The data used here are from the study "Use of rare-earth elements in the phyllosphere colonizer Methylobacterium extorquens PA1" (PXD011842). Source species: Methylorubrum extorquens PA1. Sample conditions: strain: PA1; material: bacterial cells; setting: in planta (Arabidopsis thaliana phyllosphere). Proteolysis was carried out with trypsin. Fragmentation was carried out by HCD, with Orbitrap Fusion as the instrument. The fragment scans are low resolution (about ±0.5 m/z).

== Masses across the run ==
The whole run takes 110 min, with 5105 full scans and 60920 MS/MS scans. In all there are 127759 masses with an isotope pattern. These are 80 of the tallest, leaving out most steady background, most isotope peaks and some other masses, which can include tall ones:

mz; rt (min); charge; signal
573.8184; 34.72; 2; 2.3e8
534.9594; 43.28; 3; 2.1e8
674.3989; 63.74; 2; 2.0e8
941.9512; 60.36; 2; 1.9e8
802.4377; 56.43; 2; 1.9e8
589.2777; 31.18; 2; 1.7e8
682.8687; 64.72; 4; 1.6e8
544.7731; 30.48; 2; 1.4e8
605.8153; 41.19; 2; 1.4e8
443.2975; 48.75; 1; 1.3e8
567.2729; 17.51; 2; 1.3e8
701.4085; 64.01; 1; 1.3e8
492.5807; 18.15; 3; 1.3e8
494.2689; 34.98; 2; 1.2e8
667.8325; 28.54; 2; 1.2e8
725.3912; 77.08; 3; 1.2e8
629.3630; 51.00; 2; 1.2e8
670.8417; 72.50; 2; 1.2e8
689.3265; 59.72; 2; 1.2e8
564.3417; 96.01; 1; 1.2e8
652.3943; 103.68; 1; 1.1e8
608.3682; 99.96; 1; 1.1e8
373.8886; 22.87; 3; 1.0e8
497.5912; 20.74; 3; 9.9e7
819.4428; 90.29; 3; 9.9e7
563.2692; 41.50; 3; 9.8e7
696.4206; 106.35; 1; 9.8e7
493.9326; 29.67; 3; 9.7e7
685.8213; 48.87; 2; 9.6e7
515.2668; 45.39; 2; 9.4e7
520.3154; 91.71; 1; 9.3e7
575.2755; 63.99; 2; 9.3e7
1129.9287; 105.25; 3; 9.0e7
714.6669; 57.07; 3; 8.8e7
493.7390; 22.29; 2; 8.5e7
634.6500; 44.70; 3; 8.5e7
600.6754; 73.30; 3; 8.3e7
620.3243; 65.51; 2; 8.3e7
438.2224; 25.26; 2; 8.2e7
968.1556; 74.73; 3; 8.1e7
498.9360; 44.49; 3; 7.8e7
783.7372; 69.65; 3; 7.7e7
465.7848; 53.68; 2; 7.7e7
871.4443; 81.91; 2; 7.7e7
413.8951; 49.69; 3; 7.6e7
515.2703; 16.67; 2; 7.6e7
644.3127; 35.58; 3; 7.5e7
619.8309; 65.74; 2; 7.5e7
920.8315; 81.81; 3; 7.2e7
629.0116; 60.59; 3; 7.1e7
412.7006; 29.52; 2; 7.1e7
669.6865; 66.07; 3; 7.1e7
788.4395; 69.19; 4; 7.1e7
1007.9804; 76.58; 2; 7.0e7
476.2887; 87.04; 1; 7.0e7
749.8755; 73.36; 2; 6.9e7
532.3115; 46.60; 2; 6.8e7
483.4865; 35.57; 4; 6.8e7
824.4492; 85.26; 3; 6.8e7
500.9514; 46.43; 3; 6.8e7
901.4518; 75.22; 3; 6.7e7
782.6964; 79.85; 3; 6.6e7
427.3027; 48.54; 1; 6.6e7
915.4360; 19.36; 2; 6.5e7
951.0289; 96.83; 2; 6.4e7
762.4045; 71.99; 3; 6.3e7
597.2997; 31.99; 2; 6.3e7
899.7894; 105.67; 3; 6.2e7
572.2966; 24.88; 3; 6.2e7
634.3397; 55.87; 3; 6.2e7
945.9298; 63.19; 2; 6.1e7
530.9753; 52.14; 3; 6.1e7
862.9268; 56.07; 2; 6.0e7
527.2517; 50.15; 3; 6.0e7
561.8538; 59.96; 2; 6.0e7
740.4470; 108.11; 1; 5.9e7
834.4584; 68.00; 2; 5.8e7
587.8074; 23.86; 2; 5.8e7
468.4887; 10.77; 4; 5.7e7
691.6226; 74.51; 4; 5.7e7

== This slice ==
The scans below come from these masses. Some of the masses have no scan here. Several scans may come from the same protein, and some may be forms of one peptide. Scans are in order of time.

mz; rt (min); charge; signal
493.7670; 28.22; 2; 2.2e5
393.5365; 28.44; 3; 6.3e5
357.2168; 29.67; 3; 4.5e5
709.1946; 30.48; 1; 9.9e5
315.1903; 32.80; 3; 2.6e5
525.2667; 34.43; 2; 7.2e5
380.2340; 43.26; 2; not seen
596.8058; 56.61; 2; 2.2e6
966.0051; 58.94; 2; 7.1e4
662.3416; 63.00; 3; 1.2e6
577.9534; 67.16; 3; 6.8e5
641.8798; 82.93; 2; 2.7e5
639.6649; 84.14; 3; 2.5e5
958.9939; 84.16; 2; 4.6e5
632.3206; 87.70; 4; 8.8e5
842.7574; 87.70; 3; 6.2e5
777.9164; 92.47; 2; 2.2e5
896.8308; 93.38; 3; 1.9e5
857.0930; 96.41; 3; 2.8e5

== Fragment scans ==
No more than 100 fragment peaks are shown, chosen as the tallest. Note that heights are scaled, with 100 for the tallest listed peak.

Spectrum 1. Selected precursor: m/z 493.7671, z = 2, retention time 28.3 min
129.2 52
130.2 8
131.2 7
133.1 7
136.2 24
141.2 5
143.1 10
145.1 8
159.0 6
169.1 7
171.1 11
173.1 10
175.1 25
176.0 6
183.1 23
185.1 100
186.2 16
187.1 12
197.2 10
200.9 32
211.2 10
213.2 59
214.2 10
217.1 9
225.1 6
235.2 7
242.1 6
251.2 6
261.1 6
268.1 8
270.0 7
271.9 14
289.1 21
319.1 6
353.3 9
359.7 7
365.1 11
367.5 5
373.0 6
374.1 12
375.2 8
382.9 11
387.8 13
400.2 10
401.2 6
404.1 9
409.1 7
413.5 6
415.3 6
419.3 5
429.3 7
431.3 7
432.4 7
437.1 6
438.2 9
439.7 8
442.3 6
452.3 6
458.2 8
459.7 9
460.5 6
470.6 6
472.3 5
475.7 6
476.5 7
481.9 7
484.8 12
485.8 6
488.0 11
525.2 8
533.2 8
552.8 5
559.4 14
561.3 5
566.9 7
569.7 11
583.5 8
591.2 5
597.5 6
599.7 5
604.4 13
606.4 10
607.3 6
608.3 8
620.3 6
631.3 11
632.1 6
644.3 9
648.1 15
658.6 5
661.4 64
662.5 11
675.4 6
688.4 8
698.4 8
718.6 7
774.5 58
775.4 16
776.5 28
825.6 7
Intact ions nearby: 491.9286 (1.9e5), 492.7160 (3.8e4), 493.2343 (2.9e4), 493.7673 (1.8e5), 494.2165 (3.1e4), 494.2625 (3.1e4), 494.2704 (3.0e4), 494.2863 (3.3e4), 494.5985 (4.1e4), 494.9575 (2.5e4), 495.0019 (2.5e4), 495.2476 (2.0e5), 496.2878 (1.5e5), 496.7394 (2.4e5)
Best match: IVIGAEDNR
Probability correct: 99%
Alternative assignments: none
Identified fragments: y1 175.1, y2 289.1, y3 404.1, y4 533.2, y5 604.4, y6 661.4, y7 774.5, y7++ 387.8, b2 213.2, b6 583.5, b7 698.4, y6-NH3 644.3, a2 185.1, parent-H2O++ 484.8, y6 iso1 662.5, y7 iso1 775.4

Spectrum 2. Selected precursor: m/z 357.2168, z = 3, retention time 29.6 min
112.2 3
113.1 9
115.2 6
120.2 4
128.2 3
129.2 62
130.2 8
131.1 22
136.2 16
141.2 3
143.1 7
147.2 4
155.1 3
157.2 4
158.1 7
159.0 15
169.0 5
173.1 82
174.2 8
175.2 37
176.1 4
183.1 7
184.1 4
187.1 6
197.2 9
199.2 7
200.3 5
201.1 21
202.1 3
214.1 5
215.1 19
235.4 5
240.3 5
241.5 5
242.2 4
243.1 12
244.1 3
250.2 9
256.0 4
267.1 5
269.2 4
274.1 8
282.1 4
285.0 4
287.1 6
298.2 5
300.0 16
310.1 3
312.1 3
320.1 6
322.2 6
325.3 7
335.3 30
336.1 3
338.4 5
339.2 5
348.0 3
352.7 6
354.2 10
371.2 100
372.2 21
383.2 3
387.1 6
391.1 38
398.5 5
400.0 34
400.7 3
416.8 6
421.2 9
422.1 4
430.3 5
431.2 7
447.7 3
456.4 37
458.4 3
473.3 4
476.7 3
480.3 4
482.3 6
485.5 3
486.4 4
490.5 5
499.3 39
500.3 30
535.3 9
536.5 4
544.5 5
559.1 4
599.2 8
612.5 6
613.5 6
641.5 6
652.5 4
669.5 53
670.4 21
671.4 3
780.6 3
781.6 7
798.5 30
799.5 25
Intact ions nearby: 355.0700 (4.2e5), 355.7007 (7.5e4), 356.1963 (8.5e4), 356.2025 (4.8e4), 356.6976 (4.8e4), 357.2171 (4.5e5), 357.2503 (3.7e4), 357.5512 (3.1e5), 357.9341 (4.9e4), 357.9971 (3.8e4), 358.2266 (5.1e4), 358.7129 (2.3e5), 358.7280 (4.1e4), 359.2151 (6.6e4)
Best match: ASLEGLKPVR
Probability correct: 99%
Alternative assignments: none
Identified fragments: y1 175.2, y2 274.1, y3 371.2, y4 499.3, y4++ 250.2, y5 612.5, y6 669.5, y6++ 335.3, y7 798.5, y7++ 400.0, y8++ 456.4, b2 159.0, b4++ 201.1, y3-NH3 354.2, b4-H2O 383.2, a2 131.1, y3 iso1 372.2, y6 iso1 670.4

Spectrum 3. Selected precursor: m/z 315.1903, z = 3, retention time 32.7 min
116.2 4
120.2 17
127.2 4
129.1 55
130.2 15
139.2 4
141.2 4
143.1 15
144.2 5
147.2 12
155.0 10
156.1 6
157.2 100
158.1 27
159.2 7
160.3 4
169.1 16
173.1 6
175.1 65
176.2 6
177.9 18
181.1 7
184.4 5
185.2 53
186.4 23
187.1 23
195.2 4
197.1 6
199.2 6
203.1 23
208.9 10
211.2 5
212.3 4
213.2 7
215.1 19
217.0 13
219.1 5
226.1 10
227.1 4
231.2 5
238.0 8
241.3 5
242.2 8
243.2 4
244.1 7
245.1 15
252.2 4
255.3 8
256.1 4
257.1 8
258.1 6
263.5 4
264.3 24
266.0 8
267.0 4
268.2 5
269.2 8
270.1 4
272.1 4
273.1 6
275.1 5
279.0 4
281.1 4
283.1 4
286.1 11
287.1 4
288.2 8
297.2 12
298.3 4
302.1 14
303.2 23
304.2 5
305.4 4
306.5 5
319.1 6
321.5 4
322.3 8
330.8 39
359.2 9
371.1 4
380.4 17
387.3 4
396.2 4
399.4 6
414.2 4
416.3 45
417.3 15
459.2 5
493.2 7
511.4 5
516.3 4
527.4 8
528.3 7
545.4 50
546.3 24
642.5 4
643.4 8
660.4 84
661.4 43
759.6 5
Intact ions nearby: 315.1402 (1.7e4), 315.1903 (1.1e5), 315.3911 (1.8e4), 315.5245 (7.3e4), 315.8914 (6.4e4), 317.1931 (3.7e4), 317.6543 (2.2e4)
Best match: ALVDELKR
Probability correct: 99%
Alternative assignments: none
Identified fragments: y1 175.1, y2 303.2, y3 416.3, y3++ 208.9, y4 545.4, y5 660.4, y5++ 330.8, y6++ 380.4, b2 185.2, y2-NH3 286.1, y4-H2O 527.4, y5-NH3 643.4, a2 or y1-H2O 157.2, y3 iso1 417.3, y4 iso1 546.3, y5 iso1 661.4

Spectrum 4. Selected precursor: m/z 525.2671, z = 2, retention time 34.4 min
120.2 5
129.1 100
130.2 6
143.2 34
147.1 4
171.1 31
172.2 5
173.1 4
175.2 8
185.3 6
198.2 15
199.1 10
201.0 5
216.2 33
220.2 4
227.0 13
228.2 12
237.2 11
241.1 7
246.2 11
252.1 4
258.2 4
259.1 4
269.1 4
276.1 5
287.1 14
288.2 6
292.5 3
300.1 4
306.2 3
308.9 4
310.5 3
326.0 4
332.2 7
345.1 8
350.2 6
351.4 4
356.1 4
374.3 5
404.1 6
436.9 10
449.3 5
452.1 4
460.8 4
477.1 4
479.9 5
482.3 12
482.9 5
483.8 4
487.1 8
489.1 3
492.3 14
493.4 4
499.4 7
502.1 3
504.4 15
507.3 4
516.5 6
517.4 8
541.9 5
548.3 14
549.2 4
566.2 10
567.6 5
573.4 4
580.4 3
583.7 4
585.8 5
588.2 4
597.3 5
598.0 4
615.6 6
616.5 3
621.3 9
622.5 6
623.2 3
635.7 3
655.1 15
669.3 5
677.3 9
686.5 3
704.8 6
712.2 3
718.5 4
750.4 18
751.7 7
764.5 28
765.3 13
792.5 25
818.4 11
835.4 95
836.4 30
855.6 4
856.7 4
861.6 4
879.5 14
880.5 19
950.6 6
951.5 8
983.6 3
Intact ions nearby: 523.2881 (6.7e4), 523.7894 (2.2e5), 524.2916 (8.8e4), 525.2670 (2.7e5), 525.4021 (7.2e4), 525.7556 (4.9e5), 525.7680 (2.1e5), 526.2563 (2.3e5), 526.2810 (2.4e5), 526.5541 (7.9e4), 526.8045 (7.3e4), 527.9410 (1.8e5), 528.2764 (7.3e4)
Best match: VAEEEFVAR
Probability correct: 90%
Alternative assignments: none
Identified fragments: y1 175.2, y2 246.2, y4 492.3, y5 621.3, y6 750.4, y7 879.5, y8 950.6, b2 171.1, a2 143.2, a6 677.3, Imm-F 120.2, y4 iso1 493.4

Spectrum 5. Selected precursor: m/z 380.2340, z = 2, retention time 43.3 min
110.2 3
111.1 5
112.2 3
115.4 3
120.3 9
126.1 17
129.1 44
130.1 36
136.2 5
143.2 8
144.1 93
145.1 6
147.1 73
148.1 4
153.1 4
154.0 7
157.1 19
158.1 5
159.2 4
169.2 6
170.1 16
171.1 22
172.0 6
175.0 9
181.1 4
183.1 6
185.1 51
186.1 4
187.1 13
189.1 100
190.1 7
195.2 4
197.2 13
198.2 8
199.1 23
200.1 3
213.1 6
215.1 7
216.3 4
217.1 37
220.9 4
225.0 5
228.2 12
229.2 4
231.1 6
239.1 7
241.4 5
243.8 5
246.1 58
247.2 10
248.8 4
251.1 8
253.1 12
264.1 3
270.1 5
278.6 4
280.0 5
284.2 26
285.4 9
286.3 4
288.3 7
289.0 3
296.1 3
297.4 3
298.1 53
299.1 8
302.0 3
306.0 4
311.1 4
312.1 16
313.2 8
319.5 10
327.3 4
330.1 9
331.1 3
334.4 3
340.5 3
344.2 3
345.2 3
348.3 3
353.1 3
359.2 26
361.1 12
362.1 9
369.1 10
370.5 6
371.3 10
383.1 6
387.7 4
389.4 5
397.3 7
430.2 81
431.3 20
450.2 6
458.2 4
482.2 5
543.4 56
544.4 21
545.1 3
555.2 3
Best match: DTLALVK
Probability correct: 80%
Alternative assignments: none
Identified fragments: y1 147.1, y2 246.1, y3 359.2, y4 430.2, y5 543.4, b2 217.1, b3 330.1, y1-H2O 129.1, y2-H2O 228.2, b2-H2O 199.1, b3-H2O 312.1, a2 189.1, parent-H2O++ 371.3, y4 iso1 431.3, y5 iso1 544.4

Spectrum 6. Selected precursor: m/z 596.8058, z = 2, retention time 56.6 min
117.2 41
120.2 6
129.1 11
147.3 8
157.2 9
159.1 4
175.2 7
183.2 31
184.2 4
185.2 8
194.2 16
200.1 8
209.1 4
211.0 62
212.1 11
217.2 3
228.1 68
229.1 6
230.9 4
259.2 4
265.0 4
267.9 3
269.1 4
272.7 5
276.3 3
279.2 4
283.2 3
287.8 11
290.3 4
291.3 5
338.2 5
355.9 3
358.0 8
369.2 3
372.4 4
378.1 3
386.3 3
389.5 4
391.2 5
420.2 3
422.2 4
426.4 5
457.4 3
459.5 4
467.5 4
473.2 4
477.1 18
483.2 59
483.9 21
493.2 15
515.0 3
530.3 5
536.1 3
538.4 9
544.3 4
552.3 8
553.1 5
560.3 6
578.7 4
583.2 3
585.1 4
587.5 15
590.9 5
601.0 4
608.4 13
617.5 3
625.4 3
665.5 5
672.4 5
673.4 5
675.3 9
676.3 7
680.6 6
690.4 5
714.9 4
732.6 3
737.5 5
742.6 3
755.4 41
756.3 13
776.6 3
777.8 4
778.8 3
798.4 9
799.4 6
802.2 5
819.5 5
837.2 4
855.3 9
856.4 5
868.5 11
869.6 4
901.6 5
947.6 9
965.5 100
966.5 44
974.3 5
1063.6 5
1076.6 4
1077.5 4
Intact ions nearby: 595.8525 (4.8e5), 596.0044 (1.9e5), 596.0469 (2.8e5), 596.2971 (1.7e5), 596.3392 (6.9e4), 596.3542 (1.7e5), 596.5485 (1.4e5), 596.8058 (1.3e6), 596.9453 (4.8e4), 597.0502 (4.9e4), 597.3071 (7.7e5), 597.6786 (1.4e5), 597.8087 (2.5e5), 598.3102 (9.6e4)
Best match: VQPLFDAMGSK
Probability correct: 99%
Alternative assignments: none
Identified fragments: y1 147.3, y3 291.3, y4 422.2, y5 493.2, y6 608.4, y7 755.4, y8 868.5, y9 965.5, y9++ 483.2, b2 228.1, y1-H2O 129.1, y2-NH3 217.2, y9-H2O 947.6, y10-H2O++ 538.4, a2 200.1, a6 672.4, y7 iso1 756.3, y8 iso1 869.6, y9 iso1 966.5

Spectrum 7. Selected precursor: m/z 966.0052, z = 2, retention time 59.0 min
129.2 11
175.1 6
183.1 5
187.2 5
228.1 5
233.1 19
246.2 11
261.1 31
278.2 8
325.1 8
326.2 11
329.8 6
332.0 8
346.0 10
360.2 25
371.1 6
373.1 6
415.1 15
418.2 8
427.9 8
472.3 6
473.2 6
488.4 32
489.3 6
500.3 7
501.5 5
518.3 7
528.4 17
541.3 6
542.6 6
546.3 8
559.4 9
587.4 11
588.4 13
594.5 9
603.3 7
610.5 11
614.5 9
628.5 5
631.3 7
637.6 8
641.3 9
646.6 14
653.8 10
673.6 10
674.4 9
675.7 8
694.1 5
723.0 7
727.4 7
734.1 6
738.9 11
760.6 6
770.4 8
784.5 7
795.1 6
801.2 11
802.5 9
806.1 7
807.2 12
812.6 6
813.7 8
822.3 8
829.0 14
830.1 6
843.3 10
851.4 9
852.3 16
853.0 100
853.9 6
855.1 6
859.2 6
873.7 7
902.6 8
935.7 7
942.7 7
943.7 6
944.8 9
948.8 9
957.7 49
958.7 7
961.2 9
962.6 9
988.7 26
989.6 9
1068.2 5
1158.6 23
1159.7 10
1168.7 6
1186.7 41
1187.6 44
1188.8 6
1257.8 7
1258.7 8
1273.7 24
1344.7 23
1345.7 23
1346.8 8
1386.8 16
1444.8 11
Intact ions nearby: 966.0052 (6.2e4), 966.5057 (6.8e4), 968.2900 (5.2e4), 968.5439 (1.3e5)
Best match: AGVPYVSAPVFGRPDAAEK
Probability correct: 99%
Alternative assignments: none
Identified fragments: y4 418.2, y11 1186.7, y12 1257.8, y13 1344.7, b2 129.2, b3 228.1, b4 325.1, b5 488.4, b6 587.4, y11-H2O 1168.7, b8-H2O 727.4, a6 559.4, a7 646.6, b5 iso1 489.3, y13 iso1 1345.7

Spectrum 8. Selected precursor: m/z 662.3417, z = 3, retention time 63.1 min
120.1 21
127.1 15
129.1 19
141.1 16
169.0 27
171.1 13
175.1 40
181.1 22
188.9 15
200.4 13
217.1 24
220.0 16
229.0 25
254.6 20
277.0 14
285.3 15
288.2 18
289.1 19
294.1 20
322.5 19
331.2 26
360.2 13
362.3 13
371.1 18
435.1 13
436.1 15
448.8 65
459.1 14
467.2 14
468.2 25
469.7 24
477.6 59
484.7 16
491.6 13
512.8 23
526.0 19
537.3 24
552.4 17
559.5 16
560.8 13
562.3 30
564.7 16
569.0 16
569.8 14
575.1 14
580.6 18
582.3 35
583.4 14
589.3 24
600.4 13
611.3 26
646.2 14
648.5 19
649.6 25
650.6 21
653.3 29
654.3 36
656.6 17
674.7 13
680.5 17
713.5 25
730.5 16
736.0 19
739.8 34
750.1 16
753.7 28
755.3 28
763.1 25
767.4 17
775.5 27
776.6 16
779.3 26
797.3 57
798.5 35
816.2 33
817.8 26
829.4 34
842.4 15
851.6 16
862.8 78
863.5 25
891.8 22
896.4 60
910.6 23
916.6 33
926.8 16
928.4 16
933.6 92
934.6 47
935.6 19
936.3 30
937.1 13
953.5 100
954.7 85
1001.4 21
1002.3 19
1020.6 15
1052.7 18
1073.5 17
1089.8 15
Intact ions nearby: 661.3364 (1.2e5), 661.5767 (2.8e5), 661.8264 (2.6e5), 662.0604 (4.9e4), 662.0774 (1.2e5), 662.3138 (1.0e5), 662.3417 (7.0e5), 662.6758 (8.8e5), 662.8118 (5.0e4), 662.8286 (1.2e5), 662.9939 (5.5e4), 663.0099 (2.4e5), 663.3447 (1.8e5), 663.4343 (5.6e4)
Best match: EARPDIDVGVASNPEFLR
Probability correct: 99%
Alternative assignments: none
Identified fragments: y1 175.1, y2 288.2, y6 775.5, y8 933.6, b5++ 285.3, b7 797.3, b8 896.4, b8++ 448.8, b9 953.5, b9++ 477.6, b11++ 562.3, Imm-F 120.1, y6 iso1 776.6, y8 iso1 934.6

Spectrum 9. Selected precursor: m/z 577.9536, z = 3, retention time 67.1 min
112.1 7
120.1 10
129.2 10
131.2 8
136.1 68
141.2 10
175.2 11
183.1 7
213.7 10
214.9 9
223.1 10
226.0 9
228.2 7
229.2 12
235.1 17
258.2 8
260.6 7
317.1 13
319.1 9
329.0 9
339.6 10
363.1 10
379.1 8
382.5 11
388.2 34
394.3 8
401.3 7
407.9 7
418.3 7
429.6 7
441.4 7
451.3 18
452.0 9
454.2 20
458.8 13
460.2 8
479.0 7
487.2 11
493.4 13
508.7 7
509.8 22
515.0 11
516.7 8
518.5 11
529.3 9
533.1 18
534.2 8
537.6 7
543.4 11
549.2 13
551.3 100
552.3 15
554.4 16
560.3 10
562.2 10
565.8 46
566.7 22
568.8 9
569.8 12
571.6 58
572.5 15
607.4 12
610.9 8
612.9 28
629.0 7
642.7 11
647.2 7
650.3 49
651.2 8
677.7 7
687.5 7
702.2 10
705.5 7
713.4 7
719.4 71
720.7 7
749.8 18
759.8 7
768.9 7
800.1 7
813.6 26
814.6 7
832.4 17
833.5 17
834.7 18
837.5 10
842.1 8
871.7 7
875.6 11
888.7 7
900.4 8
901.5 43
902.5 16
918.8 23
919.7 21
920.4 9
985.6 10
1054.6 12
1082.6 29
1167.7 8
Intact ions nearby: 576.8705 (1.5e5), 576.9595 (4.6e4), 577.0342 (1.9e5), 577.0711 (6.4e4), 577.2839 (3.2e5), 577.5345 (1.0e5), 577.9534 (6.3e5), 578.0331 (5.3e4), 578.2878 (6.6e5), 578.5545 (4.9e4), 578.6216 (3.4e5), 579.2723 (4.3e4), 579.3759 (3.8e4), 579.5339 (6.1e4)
Best match: RGDGFADLSYVYAAAR
Probability correct: 99%
Alternative assignments: none
Identified fragments: y1 175.2, y3 317.1, y4 388.2, y5 551.3, y6 650.3, y7 813.6, y8 900.4, y14++ 759.8, b3 329.0, b7 719.4, b8 832.4, b9++ 460.2, b10 1082.6, y2-H2O 228.2, b9-H2O 901.5, a1 129.2, Imm-F 120.1, Imm-Y 136.1, y5 iso1 552.3, y6 iso1 651.2, y7 iso1 814.6, b9-H2O iso1 902.5

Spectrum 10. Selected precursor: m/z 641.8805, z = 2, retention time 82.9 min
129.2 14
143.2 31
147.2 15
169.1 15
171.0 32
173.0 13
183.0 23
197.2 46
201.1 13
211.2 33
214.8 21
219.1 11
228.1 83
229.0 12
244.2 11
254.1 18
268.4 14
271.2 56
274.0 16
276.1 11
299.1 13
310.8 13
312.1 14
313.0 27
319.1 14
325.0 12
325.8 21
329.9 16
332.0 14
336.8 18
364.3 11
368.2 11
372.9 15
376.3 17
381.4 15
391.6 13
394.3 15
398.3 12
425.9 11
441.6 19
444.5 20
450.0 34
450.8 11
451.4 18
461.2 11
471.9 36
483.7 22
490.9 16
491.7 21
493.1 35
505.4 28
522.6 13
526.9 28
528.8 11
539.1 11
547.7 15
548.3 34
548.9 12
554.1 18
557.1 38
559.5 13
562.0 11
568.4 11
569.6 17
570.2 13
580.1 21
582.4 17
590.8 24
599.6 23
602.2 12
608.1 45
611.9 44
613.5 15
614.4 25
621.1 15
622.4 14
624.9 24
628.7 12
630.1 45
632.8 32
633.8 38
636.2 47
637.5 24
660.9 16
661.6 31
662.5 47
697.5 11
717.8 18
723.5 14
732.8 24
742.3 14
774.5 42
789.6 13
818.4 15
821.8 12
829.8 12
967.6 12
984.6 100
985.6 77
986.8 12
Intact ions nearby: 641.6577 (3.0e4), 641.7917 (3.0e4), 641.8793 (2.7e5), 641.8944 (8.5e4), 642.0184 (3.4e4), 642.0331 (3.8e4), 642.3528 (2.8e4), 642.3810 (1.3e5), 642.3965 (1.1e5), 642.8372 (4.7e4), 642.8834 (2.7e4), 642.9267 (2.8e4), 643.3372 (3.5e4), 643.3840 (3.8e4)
Best match: GLGAPLLTWNIK
Probability correct: 99%
Alternative assignments: none
Identified fragments: y1 147.2, y5 661.6, y6 774.5, y8 984.6, y8++ 493.1, y10++ 557.1, y11++ 613.5, b3 228.1, b4 299.1, b7 622.4, b8 723.5, y8-NH3 967.6, a2 143.2, a4 271.2, a5 368.2, parent-H2O++ 632.8, y8 iso1 985.6

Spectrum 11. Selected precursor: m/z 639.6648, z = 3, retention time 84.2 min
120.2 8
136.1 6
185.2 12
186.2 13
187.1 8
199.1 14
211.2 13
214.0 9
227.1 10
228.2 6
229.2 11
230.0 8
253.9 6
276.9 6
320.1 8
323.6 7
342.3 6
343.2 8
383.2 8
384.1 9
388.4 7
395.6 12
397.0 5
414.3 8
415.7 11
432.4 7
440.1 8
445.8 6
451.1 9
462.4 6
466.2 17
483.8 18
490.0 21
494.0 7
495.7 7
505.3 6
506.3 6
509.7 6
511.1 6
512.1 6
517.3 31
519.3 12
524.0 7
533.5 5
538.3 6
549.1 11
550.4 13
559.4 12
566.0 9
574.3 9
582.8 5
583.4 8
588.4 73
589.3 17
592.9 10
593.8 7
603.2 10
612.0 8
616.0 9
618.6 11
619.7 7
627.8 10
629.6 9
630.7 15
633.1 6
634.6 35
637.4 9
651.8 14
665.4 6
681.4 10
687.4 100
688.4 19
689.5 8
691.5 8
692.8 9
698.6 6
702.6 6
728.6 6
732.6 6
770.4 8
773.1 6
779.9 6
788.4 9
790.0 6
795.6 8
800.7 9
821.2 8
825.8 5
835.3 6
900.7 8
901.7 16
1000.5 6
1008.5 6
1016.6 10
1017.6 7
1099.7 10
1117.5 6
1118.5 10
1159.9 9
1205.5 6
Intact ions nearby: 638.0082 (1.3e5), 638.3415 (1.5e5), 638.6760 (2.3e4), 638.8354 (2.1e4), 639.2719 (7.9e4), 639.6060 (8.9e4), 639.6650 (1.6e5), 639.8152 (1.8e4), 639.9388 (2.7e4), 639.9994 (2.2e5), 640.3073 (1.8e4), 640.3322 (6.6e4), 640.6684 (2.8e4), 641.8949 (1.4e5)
Best match: MPIYEPGLDTLVAENVR
Probability correct: 99%
Alternative assignments: none
Identified fragments: y3 388.4, y4 517.3, y5 588.4, y6 687.4, b2 229.2, b3 342.3, b4 505.3, b10 1117.5, b10++ 559.4, b11++ 616.0, b12++ 665.4, b2-H2O 211.2, b7-H2O 770.4, b10-H2O++ 550.4, b7 or y14++ 788.4, y8 or b8 901.7, y9 or b9 1016.6, Imm-Y 136.1, y5 iso1 589.3, y6 iso1 688.4

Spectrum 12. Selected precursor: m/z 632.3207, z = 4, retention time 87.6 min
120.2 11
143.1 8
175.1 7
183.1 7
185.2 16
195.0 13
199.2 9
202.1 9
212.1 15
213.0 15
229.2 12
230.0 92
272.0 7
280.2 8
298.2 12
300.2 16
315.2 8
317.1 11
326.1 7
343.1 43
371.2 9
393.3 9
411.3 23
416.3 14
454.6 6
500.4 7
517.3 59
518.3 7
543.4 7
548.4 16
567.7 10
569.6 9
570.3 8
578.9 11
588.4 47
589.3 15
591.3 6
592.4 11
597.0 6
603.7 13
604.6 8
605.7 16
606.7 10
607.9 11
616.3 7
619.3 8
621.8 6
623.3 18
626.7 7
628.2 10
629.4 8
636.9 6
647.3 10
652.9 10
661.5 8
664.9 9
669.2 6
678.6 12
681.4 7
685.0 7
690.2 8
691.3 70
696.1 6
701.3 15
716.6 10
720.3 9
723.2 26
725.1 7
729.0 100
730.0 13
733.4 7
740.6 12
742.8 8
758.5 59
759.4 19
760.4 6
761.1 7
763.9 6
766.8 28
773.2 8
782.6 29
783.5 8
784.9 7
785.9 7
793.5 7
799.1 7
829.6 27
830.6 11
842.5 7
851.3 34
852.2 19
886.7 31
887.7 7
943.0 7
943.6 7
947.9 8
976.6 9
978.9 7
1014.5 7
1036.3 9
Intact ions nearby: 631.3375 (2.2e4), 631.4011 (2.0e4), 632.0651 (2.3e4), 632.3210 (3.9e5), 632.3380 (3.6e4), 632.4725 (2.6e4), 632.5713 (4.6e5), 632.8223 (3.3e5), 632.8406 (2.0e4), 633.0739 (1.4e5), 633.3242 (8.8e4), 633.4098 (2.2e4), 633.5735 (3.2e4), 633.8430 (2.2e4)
Best match: DNLLDAIAHGDGDKDFAGLATVAAR
Probability correct: 99%
Alternative assignments: none
Identified fragments: y1 175.1, y3 317.1, y4 416.3, y5 517.3, y6 588.4, y7 701.3, y8 758.5, y9 829.6, y10 976.6, y16++ 782.6, y17++ 851.3, y18++ 886.7, y19++ 943.0, y20+++ 652.9, y21++ 1036.3, y21+++ 691.3, y22+++ 729.0, b2 230.0, b3 343.1, b12++ 597.0, y3-NH3 300.2, y6-H2O 570.3, b2-H2O 212.1, b2-NH3 213.0, b3-NH3 326.1, a2 202.1, a3 315.2, Imm-F 120.2, y5 iso1 518.3, y6 iso1 589.3, y8 iso1 759.4, y9 iso1 830.6

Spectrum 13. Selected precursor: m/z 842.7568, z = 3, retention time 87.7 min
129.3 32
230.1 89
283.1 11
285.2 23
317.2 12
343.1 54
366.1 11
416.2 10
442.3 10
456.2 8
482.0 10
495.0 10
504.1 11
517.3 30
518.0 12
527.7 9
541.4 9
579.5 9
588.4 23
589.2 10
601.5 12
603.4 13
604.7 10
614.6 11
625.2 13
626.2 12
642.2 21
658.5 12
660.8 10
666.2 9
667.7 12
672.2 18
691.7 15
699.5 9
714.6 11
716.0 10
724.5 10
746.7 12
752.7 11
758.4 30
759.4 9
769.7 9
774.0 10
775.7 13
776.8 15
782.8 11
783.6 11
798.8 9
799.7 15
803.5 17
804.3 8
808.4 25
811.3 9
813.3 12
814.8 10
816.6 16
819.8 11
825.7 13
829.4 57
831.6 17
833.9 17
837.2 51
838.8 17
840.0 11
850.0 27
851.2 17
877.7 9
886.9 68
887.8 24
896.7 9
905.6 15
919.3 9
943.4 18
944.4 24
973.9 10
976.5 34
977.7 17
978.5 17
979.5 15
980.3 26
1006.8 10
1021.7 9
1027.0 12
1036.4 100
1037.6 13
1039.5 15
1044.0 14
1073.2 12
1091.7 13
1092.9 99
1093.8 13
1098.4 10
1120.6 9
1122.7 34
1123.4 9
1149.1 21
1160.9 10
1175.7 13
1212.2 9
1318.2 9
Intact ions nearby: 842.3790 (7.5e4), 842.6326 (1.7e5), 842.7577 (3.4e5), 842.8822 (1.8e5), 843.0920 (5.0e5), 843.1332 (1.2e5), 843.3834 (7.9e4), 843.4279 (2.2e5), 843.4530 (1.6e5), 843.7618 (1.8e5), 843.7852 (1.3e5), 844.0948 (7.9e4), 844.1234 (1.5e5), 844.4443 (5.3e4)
The same neutral mass as scan 12, in a different charge state and at about the same time. Recurring here: that scan's y5, y6, y8, y9, y10, y18++, y19++ and y21++.
Best match: DNLLDAIAHGDGDKDFAGLATVAAR
Probability correct: 99%
Alternative assignments: none
Identified fragments: y3 317.2, y4 416.2, y5 517.3, y6 588.4, y8 758.4, y9 829.4, y10 976.5, y11 1091.7, y18++ 886.9, y19++ 943.4, y21++ 1036.4, y22++ 1092.9, y23++ 1149.1, b2 230.1, b3 343.1, b4 456.2, b8-H2O 808.4, y6 iso1 589.2, y8 iso1 759.4, y10 iso1 977.7

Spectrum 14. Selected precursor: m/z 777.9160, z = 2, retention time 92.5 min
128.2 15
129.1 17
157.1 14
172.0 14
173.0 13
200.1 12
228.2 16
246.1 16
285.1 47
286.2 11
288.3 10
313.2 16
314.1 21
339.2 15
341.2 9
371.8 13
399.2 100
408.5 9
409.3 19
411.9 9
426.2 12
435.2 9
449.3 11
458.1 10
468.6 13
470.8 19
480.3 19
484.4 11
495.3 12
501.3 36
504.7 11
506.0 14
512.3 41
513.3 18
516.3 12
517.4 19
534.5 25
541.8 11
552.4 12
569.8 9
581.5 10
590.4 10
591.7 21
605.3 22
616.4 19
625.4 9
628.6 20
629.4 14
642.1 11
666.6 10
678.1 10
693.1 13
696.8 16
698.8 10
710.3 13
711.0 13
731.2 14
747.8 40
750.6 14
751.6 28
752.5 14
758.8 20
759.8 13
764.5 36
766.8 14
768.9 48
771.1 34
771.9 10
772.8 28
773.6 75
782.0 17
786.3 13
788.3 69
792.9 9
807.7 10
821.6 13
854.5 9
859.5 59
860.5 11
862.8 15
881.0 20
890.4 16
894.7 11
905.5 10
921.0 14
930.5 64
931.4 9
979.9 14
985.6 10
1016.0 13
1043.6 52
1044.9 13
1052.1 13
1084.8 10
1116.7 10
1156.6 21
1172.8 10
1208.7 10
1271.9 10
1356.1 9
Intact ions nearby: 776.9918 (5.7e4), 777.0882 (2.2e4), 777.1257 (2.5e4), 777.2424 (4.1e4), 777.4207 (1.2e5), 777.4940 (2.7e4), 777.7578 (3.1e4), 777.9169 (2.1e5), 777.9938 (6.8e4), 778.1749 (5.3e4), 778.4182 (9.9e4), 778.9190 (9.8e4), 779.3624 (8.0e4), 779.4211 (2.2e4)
Best match: (carb)-GALNIIAAGDDAAIAR
Probability correct: 90%
Alternative assignments: none
Identified fragments: y2 246.1, y5 501.3, y6 616.4, y7 731.2, y8 788.3, y9 859.5, y10 930.5, y11 1043.6, y12 1156.6, b2 172.0, b3 285.1, b4 399.2, b5 512.3, b6 625.4, y1-H2O 157.1, y2-H2O 228.2, y3-H2O 341.2, b5-NH3 495.3, parent-H2O++ 768.9, b5 iso1 513.3, y9 iso1 860.5, y10 iso1 931.4

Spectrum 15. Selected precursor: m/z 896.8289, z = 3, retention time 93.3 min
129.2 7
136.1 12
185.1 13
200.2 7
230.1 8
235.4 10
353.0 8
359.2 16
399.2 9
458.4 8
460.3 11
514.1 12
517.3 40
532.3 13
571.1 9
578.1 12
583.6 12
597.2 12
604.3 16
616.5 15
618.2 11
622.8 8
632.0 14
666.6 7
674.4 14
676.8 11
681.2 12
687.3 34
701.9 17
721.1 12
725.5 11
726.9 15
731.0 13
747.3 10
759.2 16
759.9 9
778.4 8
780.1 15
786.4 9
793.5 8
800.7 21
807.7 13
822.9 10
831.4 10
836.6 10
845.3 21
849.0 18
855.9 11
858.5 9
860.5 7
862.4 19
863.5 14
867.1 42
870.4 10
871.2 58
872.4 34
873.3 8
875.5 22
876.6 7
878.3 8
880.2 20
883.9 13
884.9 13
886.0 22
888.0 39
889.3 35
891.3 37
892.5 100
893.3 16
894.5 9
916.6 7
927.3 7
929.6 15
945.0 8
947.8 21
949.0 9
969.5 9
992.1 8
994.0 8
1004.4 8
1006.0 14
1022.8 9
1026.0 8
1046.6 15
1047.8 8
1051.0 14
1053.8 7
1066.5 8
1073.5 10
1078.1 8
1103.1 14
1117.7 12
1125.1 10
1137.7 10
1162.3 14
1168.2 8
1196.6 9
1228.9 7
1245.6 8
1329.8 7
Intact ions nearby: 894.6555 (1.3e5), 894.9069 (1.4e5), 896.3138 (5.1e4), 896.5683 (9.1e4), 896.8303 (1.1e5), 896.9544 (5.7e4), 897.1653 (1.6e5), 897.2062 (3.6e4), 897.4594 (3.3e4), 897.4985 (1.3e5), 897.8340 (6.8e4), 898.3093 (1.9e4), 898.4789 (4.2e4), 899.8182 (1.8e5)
Best match: LTFSTDLKPAVAQAQAVFIAVGTPSR
Probability correct: 99%
Alternative assignments: none
Identified fragments: y3 359.2, y4 460.3, y5 517.3, y6 616.5, y7 687.3, y10 1046.6, y11 1117.7, y12 1245.6, b7 778.4, b12++ 622.8, b15++ 786.4, b17++ 871.2, b18++ 945.0, y9-H2O 929.6, b5-H2O 532.3, y10 iso1 1047.8

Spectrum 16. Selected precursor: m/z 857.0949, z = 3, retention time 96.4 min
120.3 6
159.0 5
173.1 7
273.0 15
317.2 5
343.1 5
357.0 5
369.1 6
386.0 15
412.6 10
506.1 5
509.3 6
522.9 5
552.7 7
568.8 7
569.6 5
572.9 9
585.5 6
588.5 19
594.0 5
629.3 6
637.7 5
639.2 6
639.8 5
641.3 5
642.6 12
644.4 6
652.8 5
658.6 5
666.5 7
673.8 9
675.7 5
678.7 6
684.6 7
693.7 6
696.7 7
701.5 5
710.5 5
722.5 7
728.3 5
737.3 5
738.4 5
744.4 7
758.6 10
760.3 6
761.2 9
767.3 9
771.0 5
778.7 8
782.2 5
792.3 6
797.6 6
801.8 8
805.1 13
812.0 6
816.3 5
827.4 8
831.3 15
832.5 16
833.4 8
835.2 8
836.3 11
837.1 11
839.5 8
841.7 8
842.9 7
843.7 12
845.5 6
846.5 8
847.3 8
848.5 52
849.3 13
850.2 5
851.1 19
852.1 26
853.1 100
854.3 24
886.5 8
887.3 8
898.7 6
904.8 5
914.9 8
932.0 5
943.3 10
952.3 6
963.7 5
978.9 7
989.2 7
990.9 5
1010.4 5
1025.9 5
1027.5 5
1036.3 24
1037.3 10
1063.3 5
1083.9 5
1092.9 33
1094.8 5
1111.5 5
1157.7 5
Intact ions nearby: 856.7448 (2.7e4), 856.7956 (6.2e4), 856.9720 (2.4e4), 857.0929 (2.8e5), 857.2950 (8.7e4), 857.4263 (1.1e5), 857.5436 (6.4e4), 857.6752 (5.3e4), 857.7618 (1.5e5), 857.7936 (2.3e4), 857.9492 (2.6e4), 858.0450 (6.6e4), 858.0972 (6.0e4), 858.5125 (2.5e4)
Compared with scan 12, this peptide measures about 43.01 Da heavier. Recurring here: that scan's y3, y6, y7, y8, y18++, y19++ and y21++. Moved by the same mass: that scan's b2 to 273.0, b3 to 386.0.
Best match: (carb)-DNLLDAIAHGDGDKDFAGLATVAAR
Probability correct: 85%
Alternative assignments: none
Identified fragments: y3 317.2, y6 588.5, y7 701.5, y8 758.6, y18++ 886.5, y19++ 943.3, y21++ 1036.3, y22++ 1092.9, b1 159.0, b2 273.0, b3 386.0

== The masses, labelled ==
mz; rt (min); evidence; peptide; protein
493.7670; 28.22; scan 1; IVIGAEDNR; UDP-glucose 6-dehydrogenase (A0A1S1P9W5)
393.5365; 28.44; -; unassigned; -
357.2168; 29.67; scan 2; ASLEGLKPVR; prmA
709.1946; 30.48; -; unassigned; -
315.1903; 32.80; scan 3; ALVDELKR; prmA
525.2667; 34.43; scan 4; VAEEEFVAR; cysH
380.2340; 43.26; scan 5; DTLALVK (uncertain); UDP-glucose 6-dehydrogenase (A0A1S1P9W5), if the peptide is right
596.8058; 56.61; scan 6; VQPLFDAMGSK; Putative NAD-binding dehydrogenase, putative 2-hydroxy-3-oxopropionate reductase (A0A2N9APH7)
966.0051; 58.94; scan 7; AGVPYVSAPVFGRPDAAEK; Putative NAD-binding dehydrogenase, putative 2-hydroxy-3-oxopropionate reductase (A0A2N9APH7)
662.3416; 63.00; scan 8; EARPDIDVGVASNPEFLR; a variant or close relative of UDP-glucose 6-dehydrogenase (A0A1S1P9W5)
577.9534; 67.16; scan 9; RGDGFADLSYVYAAAR; UDP-glucose 6-dehydrogenase (A0A1S1P9W5)
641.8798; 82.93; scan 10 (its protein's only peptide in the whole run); GLGAPLLTWNIK; AAA+ ATPase domain-containing protein (A0A2N9AIX1) (rests on one peptide)
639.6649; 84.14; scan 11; MPIYEPGLDTLVAENVR; UDP-glucose 6-dehydrogenase (A0A1S1P9W5)
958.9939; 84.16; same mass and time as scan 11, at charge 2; MPIYEPGLDTLVAENVR; UDP-glucose 6-dehydrogenase (A0A1S1P9W5)
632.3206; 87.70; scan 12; DNLLDAIAHGDGDKDFAGLATVAAR; Putative NAD-binding dehydrogenase, putative 2-hydroxy-3-oxopropionate reductase (A0A2N9APH7)
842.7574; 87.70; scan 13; DNLLDAIAHGDGDKDFAGLATVAAR; Putative NAD-binding dehydrogenase, putative 2-hydroxy-3-oxopropionate reductase (A0A2N9APH7)
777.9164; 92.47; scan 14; (carb)-GALNIIAAGDDAAIAR; Putative NAD-binding dehydrogenase, putative 2-hydroxy-3-oxopropionate reductase (A0A2N9APH7)
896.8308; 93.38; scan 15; LTFSTDLKPAVAQAQAVFIAVGTPSR; a variant or close relative of UDP-glucose 6-dehydrogenase (A0A1S1P9W5)
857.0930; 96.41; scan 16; (carb)-DNLLDAIAHGDGDKDFAGLATVAAR; Putative NAD-binding dehydrogenase, putative 2-hydroxy-3-oxopropionate reductase (A0A2N9APH7)

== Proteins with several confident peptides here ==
- Scans 1, 8, 9, 11 and 15: 5 peptides of UDP-glucose 6-dehydrogenase (BK022_05820, A0A1S1P9W5, Methylorubrum extorquens) or of its close relatives. Scan 5 may belong here too.
- Scans 2 and 3: 2 peptides of Ribosomal protein L11 methyltransferase (prmA, A0AAX3WGF6, Methylorubrum extorquens). These scans cover residues 95-104 and 148-155 of its 305 residues.
- Scans 6, 7, 12, 13, 14 and 16: 4 peptides of Putative NAD-binding dehydrogenase, putative 2-hydroxy-3-oxopropionate reductase (TK0001_2611, A0A2N9APH7, Methylorubrum extorquens). These scans cover residues 107-152 and 260-284 of its 288 residues.